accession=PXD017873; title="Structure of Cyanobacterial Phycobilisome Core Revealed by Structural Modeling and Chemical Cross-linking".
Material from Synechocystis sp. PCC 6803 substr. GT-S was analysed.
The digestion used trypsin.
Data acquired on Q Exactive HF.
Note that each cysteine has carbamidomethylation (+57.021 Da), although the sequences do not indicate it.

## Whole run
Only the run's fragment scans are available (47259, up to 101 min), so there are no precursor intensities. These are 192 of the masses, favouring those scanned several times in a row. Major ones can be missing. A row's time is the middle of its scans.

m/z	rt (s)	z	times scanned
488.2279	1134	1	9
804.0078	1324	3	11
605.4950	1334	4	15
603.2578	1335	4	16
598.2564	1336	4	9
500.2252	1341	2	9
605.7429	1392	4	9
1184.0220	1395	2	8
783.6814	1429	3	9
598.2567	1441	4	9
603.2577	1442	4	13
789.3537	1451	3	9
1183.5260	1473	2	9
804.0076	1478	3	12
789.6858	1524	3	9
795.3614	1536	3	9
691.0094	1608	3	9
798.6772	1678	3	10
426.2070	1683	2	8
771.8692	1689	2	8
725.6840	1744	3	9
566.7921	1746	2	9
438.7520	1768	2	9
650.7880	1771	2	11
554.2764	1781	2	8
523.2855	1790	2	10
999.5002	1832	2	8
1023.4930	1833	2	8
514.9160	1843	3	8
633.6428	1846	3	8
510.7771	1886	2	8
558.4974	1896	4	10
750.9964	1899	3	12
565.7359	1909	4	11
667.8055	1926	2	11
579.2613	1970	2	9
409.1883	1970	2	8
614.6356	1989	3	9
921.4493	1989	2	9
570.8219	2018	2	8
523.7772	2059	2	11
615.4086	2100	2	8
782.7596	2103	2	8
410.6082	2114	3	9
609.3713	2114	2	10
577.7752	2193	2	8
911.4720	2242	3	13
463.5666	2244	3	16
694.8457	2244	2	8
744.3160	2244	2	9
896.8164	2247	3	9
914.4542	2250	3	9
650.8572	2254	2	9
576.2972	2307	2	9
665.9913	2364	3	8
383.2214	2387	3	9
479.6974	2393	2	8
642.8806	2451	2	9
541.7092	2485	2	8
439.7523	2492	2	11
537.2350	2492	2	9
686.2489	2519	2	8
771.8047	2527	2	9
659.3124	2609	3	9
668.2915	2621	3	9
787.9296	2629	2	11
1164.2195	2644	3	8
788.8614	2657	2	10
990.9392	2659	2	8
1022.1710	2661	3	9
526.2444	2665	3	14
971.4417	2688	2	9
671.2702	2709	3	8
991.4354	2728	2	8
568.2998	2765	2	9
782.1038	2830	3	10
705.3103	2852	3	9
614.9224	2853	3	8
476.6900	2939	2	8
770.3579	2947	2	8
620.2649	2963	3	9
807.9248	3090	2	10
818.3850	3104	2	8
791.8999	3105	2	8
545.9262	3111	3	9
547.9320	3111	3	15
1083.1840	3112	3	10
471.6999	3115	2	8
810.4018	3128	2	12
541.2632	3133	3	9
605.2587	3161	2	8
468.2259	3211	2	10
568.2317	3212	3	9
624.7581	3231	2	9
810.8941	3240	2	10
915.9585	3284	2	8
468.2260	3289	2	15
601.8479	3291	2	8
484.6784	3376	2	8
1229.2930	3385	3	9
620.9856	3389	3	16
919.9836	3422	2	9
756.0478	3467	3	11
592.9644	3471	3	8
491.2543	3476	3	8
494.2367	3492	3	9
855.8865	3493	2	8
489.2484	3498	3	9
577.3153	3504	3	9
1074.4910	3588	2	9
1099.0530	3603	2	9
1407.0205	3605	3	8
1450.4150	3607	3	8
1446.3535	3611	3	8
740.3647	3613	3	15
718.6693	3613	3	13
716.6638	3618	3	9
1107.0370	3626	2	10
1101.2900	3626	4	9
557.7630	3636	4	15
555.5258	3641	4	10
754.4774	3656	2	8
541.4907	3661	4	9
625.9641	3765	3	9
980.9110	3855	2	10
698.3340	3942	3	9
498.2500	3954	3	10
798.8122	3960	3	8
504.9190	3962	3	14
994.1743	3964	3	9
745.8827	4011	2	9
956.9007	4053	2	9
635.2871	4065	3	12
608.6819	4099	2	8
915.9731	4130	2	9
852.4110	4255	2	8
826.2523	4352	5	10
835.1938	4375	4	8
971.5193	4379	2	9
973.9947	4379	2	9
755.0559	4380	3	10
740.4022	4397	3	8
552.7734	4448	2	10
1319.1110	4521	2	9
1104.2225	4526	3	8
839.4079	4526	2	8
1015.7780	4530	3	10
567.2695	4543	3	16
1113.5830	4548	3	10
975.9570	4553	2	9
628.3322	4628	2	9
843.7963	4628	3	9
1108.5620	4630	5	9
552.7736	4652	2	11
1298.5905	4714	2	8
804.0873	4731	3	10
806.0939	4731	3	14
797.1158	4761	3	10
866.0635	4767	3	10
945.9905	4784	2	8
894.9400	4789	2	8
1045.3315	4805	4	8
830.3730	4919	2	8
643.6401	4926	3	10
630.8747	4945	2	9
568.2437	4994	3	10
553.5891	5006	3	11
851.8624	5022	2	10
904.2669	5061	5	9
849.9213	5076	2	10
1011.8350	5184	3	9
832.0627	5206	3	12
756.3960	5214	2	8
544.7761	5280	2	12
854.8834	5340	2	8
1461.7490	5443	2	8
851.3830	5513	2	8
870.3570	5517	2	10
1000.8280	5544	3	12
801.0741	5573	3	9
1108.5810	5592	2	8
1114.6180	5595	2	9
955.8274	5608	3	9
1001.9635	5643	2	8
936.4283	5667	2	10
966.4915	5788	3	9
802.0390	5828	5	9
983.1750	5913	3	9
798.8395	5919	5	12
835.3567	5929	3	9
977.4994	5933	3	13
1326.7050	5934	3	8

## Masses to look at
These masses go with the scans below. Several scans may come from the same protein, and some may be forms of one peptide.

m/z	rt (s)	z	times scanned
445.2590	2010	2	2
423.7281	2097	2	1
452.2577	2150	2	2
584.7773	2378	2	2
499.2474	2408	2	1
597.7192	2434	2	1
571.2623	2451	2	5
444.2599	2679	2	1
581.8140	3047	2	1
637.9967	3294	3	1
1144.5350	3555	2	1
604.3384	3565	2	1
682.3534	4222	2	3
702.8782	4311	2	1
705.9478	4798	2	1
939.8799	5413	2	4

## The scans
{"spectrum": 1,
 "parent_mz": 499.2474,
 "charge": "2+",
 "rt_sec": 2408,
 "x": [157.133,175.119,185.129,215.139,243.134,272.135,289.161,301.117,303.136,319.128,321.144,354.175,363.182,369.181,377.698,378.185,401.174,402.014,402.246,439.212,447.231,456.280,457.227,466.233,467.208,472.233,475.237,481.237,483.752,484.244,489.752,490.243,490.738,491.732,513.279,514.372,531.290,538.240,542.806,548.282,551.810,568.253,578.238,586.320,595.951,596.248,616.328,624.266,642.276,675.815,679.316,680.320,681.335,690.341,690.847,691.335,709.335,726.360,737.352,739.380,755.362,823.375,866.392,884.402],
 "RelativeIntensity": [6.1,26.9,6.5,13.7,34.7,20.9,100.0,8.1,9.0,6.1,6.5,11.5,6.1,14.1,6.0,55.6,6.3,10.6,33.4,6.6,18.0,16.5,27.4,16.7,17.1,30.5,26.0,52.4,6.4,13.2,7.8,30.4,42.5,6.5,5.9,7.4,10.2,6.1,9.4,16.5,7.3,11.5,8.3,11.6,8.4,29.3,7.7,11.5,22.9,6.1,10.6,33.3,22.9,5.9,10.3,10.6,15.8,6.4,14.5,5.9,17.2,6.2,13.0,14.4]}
Annotated peaks: none
Best match: unknown

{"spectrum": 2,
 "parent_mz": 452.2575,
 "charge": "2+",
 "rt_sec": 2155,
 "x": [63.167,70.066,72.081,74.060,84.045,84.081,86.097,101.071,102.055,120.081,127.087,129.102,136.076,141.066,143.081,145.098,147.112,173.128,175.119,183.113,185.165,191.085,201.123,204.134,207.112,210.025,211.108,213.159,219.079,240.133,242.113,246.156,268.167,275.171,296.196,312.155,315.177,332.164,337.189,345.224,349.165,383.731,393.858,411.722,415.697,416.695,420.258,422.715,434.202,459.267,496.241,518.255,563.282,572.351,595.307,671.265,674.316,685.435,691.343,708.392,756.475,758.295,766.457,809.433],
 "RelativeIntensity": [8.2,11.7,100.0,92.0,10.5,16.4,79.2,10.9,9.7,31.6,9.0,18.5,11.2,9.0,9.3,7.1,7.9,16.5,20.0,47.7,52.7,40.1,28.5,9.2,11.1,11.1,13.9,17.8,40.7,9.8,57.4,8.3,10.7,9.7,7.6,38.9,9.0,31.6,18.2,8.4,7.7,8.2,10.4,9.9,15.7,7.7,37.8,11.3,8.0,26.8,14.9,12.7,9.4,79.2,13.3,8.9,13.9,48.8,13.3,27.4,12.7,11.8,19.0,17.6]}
Annotated peaks: 72.081 (V immonium), 86.097 (L/I immonium), 175.119 (y1), 191.085 (a2), 219.079 (b2), 246.156 (y2), 268.167 (b3-CH4SO), 332.164 (b3), 345.224 (y3), 420.258 (parent-CH4SO++), 459.267 (y4), 572.351 (y5), 685.435 (y6), 756.475 (y7)
Best match: M(ox)AILNVAR
ID confidence: 99%

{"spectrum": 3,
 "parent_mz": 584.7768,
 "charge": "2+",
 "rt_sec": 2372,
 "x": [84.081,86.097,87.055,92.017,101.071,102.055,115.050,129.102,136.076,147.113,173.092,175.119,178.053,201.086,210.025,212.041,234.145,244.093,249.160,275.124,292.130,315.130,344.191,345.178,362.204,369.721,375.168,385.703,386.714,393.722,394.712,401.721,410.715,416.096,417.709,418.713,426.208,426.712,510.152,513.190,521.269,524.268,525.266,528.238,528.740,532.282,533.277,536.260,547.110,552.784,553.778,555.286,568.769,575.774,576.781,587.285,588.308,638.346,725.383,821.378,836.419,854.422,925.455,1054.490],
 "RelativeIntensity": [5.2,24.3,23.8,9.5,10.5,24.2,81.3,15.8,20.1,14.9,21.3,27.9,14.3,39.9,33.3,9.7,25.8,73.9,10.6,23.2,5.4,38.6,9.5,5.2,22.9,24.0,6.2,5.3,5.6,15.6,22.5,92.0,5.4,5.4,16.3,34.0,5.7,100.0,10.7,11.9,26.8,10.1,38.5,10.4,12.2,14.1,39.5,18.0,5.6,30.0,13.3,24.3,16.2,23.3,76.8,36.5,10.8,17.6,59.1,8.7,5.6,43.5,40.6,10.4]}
Annotated peaks: 84.081 (K-NH3 immonium), 86.097 (L/I immonium), 87.055 (a1), 101.071 (Q immonium), 102.055 (E immonium), 115.050 (b1), 129.102 (y1-H2O), 136.076 (Y immonium), 147.113 (y1), 173.092 (internal EA-CO), 201.086 (internal EA), 234.145 (y2), 244.093 (b2), 292.130 (internal YQ), 315.130 (b3), 344.191 (y3-H2O), 345.178 (y3-NH3), 362.204 (y3), 418.713 (y7-H2O++), 513.190 (b5-H2O), 525.266 (y4), 575.774 (parent-H2O++), 638.346 (y5), 725.383 (y6), 836.419 (y7-H2O), 854.422 (y7), 925.455 (y8)
Best match: (carb)-AEAESLYQSK
ID confidence: 85%
Other possibilities: anything else (15%)

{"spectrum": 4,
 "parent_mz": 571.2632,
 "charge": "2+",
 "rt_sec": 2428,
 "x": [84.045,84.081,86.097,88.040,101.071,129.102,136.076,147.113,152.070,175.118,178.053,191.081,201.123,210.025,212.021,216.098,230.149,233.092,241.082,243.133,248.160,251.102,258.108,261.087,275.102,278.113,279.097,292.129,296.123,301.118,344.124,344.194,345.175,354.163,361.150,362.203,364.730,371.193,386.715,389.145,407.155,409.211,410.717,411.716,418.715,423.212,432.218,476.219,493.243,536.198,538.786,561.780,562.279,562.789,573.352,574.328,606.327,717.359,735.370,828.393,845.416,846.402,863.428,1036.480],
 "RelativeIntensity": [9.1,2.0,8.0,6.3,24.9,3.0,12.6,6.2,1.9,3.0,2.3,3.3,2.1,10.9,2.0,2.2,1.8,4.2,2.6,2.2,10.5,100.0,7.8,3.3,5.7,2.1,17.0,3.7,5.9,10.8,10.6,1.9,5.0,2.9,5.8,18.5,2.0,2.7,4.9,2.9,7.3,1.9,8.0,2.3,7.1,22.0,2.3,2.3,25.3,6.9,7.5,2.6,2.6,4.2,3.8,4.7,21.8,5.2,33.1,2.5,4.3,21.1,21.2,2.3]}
Annotated peaks: 84.045 (E-H2O immonium), 84.081 (K-NH3 immonium), 86.097 (L/I immonium), 88.040 (a1), 101.071 (Q immonium), 129.102 (y1-H2O), 136.076 (Y immonium), 147.113 (y1), 216.098 (internal NT), 230.149 (y2-H2O), 243.133 (internal EL), 248.160 (y2), 251.102 (a2), 258.108 (internal QE), 261.087 (b2-H2O), 279.097 (b2), 292.129 (internal YQ), 344.194 (y3-H2O), 345.175 (y3-NH3), 362.203 (y3), 371.193 (internal QEL), 389.145 (b3-H2O), 407.155 (b3), 423.212 (y7-H2O++), 432.218 (y7++), 476.219 (y4-NH3), 493.243 (y4), 536.198 (b4), 606.327 (y5), 717.359 (y6-H2O), 735.370 (y6), 845.416 (y7-H2O), 846.402 (y7-NH3), 863.428 (y7)
Best match: DYQELMNTK
ID confidence: 99%

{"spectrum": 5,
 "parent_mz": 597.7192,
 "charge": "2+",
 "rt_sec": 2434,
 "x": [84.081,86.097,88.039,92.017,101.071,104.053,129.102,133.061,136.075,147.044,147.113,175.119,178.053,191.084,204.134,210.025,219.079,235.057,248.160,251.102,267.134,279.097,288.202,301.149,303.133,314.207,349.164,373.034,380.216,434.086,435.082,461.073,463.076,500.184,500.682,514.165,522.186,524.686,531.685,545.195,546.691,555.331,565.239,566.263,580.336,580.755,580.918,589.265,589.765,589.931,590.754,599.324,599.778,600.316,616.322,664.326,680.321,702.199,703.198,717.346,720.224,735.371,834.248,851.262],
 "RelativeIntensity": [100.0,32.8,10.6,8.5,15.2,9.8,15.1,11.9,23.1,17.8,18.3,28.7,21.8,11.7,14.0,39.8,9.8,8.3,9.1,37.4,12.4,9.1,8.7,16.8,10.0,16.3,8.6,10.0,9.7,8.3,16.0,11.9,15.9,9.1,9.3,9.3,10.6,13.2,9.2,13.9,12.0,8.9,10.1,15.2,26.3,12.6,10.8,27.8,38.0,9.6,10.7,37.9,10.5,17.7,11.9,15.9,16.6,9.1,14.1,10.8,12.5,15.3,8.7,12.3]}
Annotated peaks: 84.081 (K-NH3 immonium), 86.097 (L/I immonium), 101.071 (Q immonium), 104.053 (M immonium), 129.102 (y1-H2O), 136.075 (Y immonium), 147.113 (y1), 248.160 (y2), 702.199 (b5), 717.346 (y6-H2O), 735.371 (y6)
Best match: DYQELMNTK with an iron(III) ion in place of three protons (+52.911 Da) (unlocalised)
ID confidence: 40%
Other possibilities: anything else (60%)

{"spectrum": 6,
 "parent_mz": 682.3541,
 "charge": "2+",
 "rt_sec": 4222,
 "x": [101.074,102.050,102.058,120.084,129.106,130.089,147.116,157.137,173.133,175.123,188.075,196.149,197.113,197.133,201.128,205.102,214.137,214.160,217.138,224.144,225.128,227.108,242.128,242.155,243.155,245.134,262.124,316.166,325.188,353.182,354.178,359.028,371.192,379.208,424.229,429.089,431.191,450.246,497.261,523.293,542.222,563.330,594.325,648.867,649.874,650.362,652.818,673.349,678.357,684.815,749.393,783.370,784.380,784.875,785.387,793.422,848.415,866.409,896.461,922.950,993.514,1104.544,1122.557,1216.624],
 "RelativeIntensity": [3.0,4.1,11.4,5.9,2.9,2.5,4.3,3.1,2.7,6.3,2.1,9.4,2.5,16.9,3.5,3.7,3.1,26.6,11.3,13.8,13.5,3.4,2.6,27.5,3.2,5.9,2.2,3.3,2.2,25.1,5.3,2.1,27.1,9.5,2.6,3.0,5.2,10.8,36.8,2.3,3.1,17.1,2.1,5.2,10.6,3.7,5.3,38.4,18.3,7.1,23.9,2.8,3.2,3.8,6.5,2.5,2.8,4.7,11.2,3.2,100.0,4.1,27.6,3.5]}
Annotated peaks: 316.166 (internal PFA), 353.182 (b3-H2O), 371.192 (b3), 379.208 (y3), 431.191 (internal PFAD), 450.246 (y4), 497.261 (y9++), 563.330 (y5), 673.349 (parent-H2O++), 678.357 (y6), 749.393 (y7), 783.370 (b7-H2O), 896.461 (y8), 993.514 (y9), 1104.544 (y10-H2O), 1122.557 (y10)
Best match: QLEPFADLAGFR
ID confidence: 99%

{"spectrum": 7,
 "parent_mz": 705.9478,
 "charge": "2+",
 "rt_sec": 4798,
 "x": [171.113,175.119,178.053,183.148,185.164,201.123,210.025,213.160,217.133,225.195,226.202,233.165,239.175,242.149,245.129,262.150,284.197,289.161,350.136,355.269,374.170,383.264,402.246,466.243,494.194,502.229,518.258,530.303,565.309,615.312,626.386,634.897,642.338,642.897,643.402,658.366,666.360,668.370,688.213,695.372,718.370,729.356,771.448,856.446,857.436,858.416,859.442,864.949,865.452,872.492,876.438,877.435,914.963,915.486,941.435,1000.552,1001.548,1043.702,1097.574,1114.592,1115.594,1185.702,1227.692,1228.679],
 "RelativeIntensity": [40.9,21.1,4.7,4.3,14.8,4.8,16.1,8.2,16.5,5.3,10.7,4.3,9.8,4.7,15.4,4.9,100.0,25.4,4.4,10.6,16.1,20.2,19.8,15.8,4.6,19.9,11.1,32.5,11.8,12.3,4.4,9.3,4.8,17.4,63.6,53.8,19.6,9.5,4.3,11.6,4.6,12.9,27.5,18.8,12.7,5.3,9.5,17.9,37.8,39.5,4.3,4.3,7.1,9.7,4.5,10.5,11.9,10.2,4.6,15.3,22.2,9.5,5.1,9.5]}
Annotated peaks: none
Best match: no reliable match
Seems to contain ions of: AVIVPFEQLNQTLQQINR, charge 3, m/z 704.39; its peaks: 171.113 (b2), 175.119 (y1), 284.197 (b3), 289.161 (y2), 383.264 (b4), 402.246 (y3), 530.303 (y4), 658.366 (y5), 771.448 (y6), 872.492 (y7), 1000.552 (y8), 1114.592 (y9)

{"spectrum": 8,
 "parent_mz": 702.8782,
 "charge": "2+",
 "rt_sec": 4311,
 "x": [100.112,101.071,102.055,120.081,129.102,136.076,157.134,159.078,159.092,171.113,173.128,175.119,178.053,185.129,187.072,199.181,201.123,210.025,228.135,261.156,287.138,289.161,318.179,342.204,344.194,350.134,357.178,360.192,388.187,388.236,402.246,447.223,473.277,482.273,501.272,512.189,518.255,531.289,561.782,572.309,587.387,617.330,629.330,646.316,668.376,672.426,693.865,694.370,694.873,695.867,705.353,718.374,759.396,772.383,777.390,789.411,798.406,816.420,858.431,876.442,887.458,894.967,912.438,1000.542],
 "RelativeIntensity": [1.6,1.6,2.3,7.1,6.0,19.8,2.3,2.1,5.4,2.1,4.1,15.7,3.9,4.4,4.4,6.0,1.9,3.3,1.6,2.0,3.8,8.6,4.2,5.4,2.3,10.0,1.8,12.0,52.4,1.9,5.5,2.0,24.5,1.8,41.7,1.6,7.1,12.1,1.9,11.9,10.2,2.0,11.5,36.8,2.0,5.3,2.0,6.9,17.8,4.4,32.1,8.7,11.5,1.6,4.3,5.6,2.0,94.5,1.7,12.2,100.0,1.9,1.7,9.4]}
Annotated peaks: none
Best match: no reliable match

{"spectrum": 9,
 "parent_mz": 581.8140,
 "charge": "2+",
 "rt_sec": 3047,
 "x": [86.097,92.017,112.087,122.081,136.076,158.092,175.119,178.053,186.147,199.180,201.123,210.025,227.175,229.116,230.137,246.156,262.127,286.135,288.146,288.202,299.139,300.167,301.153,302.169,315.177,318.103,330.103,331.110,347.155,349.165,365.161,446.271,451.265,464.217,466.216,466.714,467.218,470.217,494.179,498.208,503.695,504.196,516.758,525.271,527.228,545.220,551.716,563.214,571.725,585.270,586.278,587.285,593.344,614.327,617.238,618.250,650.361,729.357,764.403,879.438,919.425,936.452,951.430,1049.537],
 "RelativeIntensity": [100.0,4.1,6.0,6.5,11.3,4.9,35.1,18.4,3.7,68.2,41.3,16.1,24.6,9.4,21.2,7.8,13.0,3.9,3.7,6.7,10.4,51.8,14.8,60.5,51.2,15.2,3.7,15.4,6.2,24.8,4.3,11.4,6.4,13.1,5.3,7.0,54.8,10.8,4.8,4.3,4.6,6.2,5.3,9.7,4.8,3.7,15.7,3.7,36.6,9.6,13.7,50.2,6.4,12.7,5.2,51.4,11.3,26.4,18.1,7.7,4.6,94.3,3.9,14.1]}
Annotated peaks: 86.097 (L/I immonium), 112.087 (R-NH3 immonium), 158.092 (y1-NH3), 175.119 (y1), 199.180 (a2), 227.175 (b2), 246.156 (y2), 446.271 (y4), 516.758 (y10-NH3++), 525.271 (y10++), 593.344 (y5), 650.361 (y6), 764.403 (y7), 879.438 (y8), 919.425 (y9-NH3), 936.452 (y9), 1049.537 (y10)
Best match: ILGDNGFSIAR
ID confidence: 99%

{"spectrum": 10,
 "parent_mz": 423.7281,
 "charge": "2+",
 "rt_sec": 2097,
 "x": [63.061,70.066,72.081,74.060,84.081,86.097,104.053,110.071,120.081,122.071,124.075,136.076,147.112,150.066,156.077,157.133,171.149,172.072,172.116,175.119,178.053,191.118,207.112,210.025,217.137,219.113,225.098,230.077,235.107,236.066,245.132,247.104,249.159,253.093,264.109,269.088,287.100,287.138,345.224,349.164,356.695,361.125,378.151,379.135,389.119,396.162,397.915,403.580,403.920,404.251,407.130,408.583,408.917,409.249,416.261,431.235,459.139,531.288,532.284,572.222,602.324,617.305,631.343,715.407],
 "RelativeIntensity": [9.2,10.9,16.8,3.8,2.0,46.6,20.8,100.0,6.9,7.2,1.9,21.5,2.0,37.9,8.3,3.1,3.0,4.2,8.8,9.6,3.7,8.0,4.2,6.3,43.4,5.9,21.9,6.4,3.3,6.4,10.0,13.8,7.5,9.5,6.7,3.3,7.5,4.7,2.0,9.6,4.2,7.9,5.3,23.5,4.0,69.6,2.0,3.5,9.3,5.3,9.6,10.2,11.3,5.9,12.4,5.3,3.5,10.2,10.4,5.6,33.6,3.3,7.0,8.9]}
Annotated peaks: 86.097 (L/I immonium), 104.053 (M immonium), 175.119 (y1), 217.137 (a2), 245.132 (b2), 345.224 (y3), 416.261 (y4), 531.288 (y5), 602.324 (y6), 715.407 (y7)
Best match: MLADAGLR
ID confidence: 99%

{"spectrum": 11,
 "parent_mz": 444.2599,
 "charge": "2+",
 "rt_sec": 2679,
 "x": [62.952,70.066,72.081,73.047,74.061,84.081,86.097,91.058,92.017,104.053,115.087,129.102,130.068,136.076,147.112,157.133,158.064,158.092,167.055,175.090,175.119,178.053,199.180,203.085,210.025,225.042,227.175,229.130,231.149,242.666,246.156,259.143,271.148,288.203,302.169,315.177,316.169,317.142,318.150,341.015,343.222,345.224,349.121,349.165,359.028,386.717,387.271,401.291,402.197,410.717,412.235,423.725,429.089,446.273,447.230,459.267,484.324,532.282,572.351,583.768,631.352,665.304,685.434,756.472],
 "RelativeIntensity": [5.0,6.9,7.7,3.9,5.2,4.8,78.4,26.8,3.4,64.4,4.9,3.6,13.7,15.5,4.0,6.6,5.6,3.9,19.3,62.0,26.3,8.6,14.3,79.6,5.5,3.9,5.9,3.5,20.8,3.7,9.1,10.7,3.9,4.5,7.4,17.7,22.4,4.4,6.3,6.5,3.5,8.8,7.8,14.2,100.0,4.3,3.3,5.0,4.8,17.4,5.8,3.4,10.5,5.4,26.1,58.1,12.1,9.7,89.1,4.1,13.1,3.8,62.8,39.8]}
Compared with scan 2, the neutral mass is about 16.00 Da lighter. Recurring here: that scan's y1, y2, y3, y4, y5, y6 and y7. Moved by the same mass: scan 2's b2 to 203.085, b3 to 316.169.
Annotated peaks: 72.081 (V immonium), 86.097 (L/I immonium), 104.053 (M immonium), 158.092 (y1-NH3), 175.090 (a2), 175.119 (y1), 199.180 (internal IL-CO), 203.085 (b2), 227.175 (internal IL), 229.130 (y2-NH3), 246.156 (y2), 316.169 (b3), 343.222 (y6++), 345.224 (y3), 459.267 (y4), 572.351 (y5), 685.434 (y6), 756.472 (y7)
Best match: MAILNVAR
ID confidence: 99%

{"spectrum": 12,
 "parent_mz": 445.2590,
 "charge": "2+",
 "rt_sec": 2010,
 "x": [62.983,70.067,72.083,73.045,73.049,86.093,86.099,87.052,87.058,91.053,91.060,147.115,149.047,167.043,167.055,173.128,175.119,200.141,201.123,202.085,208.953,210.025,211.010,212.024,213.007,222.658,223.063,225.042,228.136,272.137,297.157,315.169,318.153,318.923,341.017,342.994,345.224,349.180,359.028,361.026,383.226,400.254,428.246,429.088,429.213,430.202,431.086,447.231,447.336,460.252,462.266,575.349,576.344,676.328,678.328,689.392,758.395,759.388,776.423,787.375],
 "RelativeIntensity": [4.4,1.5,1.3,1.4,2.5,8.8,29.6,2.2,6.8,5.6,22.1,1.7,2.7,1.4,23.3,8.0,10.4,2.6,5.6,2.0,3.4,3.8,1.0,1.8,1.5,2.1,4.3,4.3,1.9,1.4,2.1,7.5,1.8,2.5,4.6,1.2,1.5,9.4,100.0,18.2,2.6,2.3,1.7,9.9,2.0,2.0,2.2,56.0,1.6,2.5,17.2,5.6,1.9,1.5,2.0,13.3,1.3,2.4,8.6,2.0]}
Annotated peaks: 86.099 (L/I immonium), 173.128 (a2), 175.119 (y1), 201.123 (b2), 297.157 (b3-H2O), 315.169 (b3), 349.180 (y3), 400.254 (a4), 428.246 (b4), 462.266 (y4), 575.349 (y5), 689.392 (y6), 759.388 (y7-NH3), 776.423 (y7)
Best match: LSNLISSR
ID confidence: 99%

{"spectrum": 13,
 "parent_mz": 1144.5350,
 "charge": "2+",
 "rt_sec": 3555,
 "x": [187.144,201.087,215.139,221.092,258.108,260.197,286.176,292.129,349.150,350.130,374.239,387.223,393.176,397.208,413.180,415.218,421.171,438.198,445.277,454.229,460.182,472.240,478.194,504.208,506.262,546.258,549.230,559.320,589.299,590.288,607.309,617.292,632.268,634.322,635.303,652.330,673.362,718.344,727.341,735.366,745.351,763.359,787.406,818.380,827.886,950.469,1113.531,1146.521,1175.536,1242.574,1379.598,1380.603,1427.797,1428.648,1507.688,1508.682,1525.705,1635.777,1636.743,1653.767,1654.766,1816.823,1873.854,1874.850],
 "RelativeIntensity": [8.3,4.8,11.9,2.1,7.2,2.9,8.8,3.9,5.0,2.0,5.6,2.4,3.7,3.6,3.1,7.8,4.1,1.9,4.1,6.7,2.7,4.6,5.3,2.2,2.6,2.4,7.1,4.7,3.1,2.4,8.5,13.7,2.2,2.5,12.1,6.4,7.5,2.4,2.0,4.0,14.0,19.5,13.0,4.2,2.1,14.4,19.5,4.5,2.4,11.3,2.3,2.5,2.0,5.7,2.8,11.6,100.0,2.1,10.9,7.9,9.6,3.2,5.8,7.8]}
Annotated peaks: 187.144 (a2), 201.087 (internal AE), 215.139 (b2), 221.092 (internal GY), 258.108 (internal AEG), 260.197 (y2), 286.176 (b3), 292.129 (internal YQ), 349.150 (internal GYQ), 374.239 (y3), 387.223 (a4), 397.208 (b4-H2O), 413.180 (internal PWE), 415.218 (b4), 421.171 (internal AEGY), 445.277 (y4), 454.229 (b5-H2O), 472.240 (b5), 478.194 (internal EGYQ), 559.320 (y5), 607.309 (a6), 617.292 (b6-H2O), 635.303 (b6), 673.362 (y6), 735.366 (a7), 745.351 (b7-H2O), 763.359 (b7), 787.406 (y7), 818.380 (y13-H2O++), 950.469 (y8), 1113.531 (y9), 1175.536 (b10), 1242.574 (y10), 1428.648 (y11), 1507.688 (y12-H2O), 1508.682 (y12-NH3), 1525.705 (y12), 1636.743 (y13-NH3), 1653.767 (y13), 1654.766 (y13 isotope), 1816.823 (y14), 1873.854 (y15), 1874.850 (y15 isotope)
Best match: TLAEGYQPWEYYNNNANLK
ID confidence: 99%

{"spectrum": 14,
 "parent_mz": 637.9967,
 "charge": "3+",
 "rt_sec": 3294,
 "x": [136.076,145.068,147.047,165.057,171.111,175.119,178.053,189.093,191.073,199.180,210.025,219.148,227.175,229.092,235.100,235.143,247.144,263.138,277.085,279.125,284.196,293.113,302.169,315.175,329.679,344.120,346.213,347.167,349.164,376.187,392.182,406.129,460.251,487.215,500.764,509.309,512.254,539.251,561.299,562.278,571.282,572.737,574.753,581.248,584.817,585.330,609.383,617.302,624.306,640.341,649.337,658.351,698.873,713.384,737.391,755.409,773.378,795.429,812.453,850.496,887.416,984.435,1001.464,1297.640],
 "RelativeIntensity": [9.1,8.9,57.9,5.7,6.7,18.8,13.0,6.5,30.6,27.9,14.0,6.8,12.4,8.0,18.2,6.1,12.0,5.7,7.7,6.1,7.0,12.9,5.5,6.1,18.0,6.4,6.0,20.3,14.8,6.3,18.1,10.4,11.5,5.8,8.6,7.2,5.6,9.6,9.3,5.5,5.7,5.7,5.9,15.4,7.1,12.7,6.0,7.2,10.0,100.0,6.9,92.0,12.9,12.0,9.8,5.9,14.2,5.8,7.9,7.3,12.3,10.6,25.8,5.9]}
Annotated peaks: 171.111 (internal VA), 175.119 (y1), 199.180 (a2), 227.175 (b2), 229.092 (internal NN), 329.679 (y6++), 344.120 (internal NND), 347.167 (y3), 460.251 (y4), 509.309 (b5-H2O), 561.299 (y5), 640.341 (y6-H2O), 658.351 (y6), 713.384 (b7), 773.378 (y7), 795.429 (b8-NH3), 812.453 (b8), 887.416 (y8), 984.435 (y9-NH3), 1001.464 (y9)
Best match: LINSVADVVNNDPTIGDR
ID confidence: 99%

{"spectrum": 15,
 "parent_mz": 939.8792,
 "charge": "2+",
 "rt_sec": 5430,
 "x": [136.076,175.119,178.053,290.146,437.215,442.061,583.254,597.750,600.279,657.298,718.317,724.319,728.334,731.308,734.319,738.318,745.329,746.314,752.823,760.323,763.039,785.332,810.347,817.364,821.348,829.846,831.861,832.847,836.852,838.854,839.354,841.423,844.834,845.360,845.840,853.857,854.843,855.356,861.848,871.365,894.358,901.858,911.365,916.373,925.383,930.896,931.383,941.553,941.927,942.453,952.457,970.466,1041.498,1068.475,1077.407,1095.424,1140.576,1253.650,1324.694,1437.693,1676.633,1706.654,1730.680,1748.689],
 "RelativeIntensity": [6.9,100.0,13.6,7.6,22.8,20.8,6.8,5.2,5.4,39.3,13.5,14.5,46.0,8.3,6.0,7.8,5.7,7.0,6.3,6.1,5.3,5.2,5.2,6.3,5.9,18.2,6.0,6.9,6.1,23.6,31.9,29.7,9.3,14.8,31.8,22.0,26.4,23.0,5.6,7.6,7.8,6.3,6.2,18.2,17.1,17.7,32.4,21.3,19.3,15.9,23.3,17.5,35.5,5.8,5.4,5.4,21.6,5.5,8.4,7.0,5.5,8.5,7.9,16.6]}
Annotated peaks: none
Best match: unassigned

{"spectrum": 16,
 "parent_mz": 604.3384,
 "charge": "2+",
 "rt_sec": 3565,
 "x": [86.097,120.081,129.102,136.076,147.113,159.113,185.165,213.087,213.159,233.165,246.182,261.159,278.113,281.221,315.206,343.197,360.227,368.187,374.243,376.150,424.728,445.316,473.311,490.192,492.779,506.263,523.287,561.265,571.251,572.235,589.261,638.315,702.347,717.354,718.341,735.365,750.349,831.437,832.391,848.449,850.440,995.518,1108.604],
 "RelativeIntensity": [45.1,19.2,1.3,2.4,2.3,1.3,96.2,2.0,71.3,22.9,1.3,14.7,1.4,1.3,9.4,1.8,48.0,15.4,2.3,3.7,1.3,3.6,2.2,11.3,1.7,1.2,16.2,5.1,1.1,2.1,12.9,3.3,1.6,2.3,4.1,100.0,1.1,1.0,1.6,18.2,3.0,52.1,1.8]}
Annotated peaks: 86.097 (L/I immonium), 120.081 (F immonium), 129.102 (y1-H2O), 136.076 (Y immonium), 147.113 (y1), 185.165 (a2), 213.087 (internal PD), 213.159 (b2), 233.165 (internal IF-CO), 246.182 (y2), 261.159 (internal IF), 278.113 (internal YN), 343.197 (y3-NH3), 360.227 (b3), 368.187 (y6++), 374.243 (internal IFL), 376.150 (internal PDY), 424.728 (y7++), 445.316 (a4), 473.311 (b4), 490.192 (internal PDYN), 506.263 (y4-NH3), 523.287 (y4), 589.261 (internal PDYNV), 638.315 (y5), 717.354 (y6-H2O), 718.341 (y6-NH3), 735.365 (y6), 848.449 (b7), 995.518 (y8), 1108.604 (y9)
Best match: VIFLPDYNVK
ID confidence: 99%

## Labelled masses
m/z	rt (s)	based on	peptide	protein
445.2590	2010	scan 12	LSNLISSR	glgP
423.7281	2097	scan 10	MLADAGLR	Sll0735 protein (P74630)
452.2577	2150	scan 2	M(ox)AILNVAR	glgP
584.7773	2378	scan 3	(carb)-AEAESLYQSK	KRT1 of Homo sapiens (or a close relative), a contaminant
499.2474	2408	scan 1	unlabelled	-
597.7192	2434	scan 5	DYQELMNTK and an iron(III) ion in place of three protons (+52.911 Da), position not fixed by the fragments (only a guess)	KRT1 of Homo sapiens (or a close relative), a contaminant, if the peptide is right
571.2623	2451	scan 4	DYQELMNTK	KRT1 of Homo sapiens (or a close relative), a contaminant
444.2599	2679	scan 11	MAILNVAR	glgP
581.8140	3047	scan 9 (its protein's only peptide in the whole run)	ILGDNGFSIAR	chlM (rests on one peptide)
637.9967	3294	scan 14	LINSVADVVNNDPTIGDR	glgP
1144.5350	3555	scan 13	TLAEGYQPWEYYNNNANLK	glgP
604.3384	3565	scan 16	VIFLPDYNVK	glgP
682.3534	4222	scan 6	QLEPFADLAGFR	glgP
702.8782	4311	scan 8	unlabelled	-
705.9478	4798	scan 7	unlabelled	-
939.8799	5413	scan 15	unlabelled	-

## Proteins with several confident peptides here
- Scans 2, 6, 11, 12, 13, 14 and 16: 6 peptides of Glycogen phosphorylase (glgP, P73511). These scans cover residues 498-505, 519-530, 621-638, 641-650, 720-738 and 799-806 of its 849 residues.
- Scans 3 and 4: 2 peptides of Keratin, type II cytoskeletal 1 (KRT1, P04264, Homo sapiens), a common contaminant. These scans cover residues 367-376 and 464-472 of its 644 residues. Scan 5 may belong here too.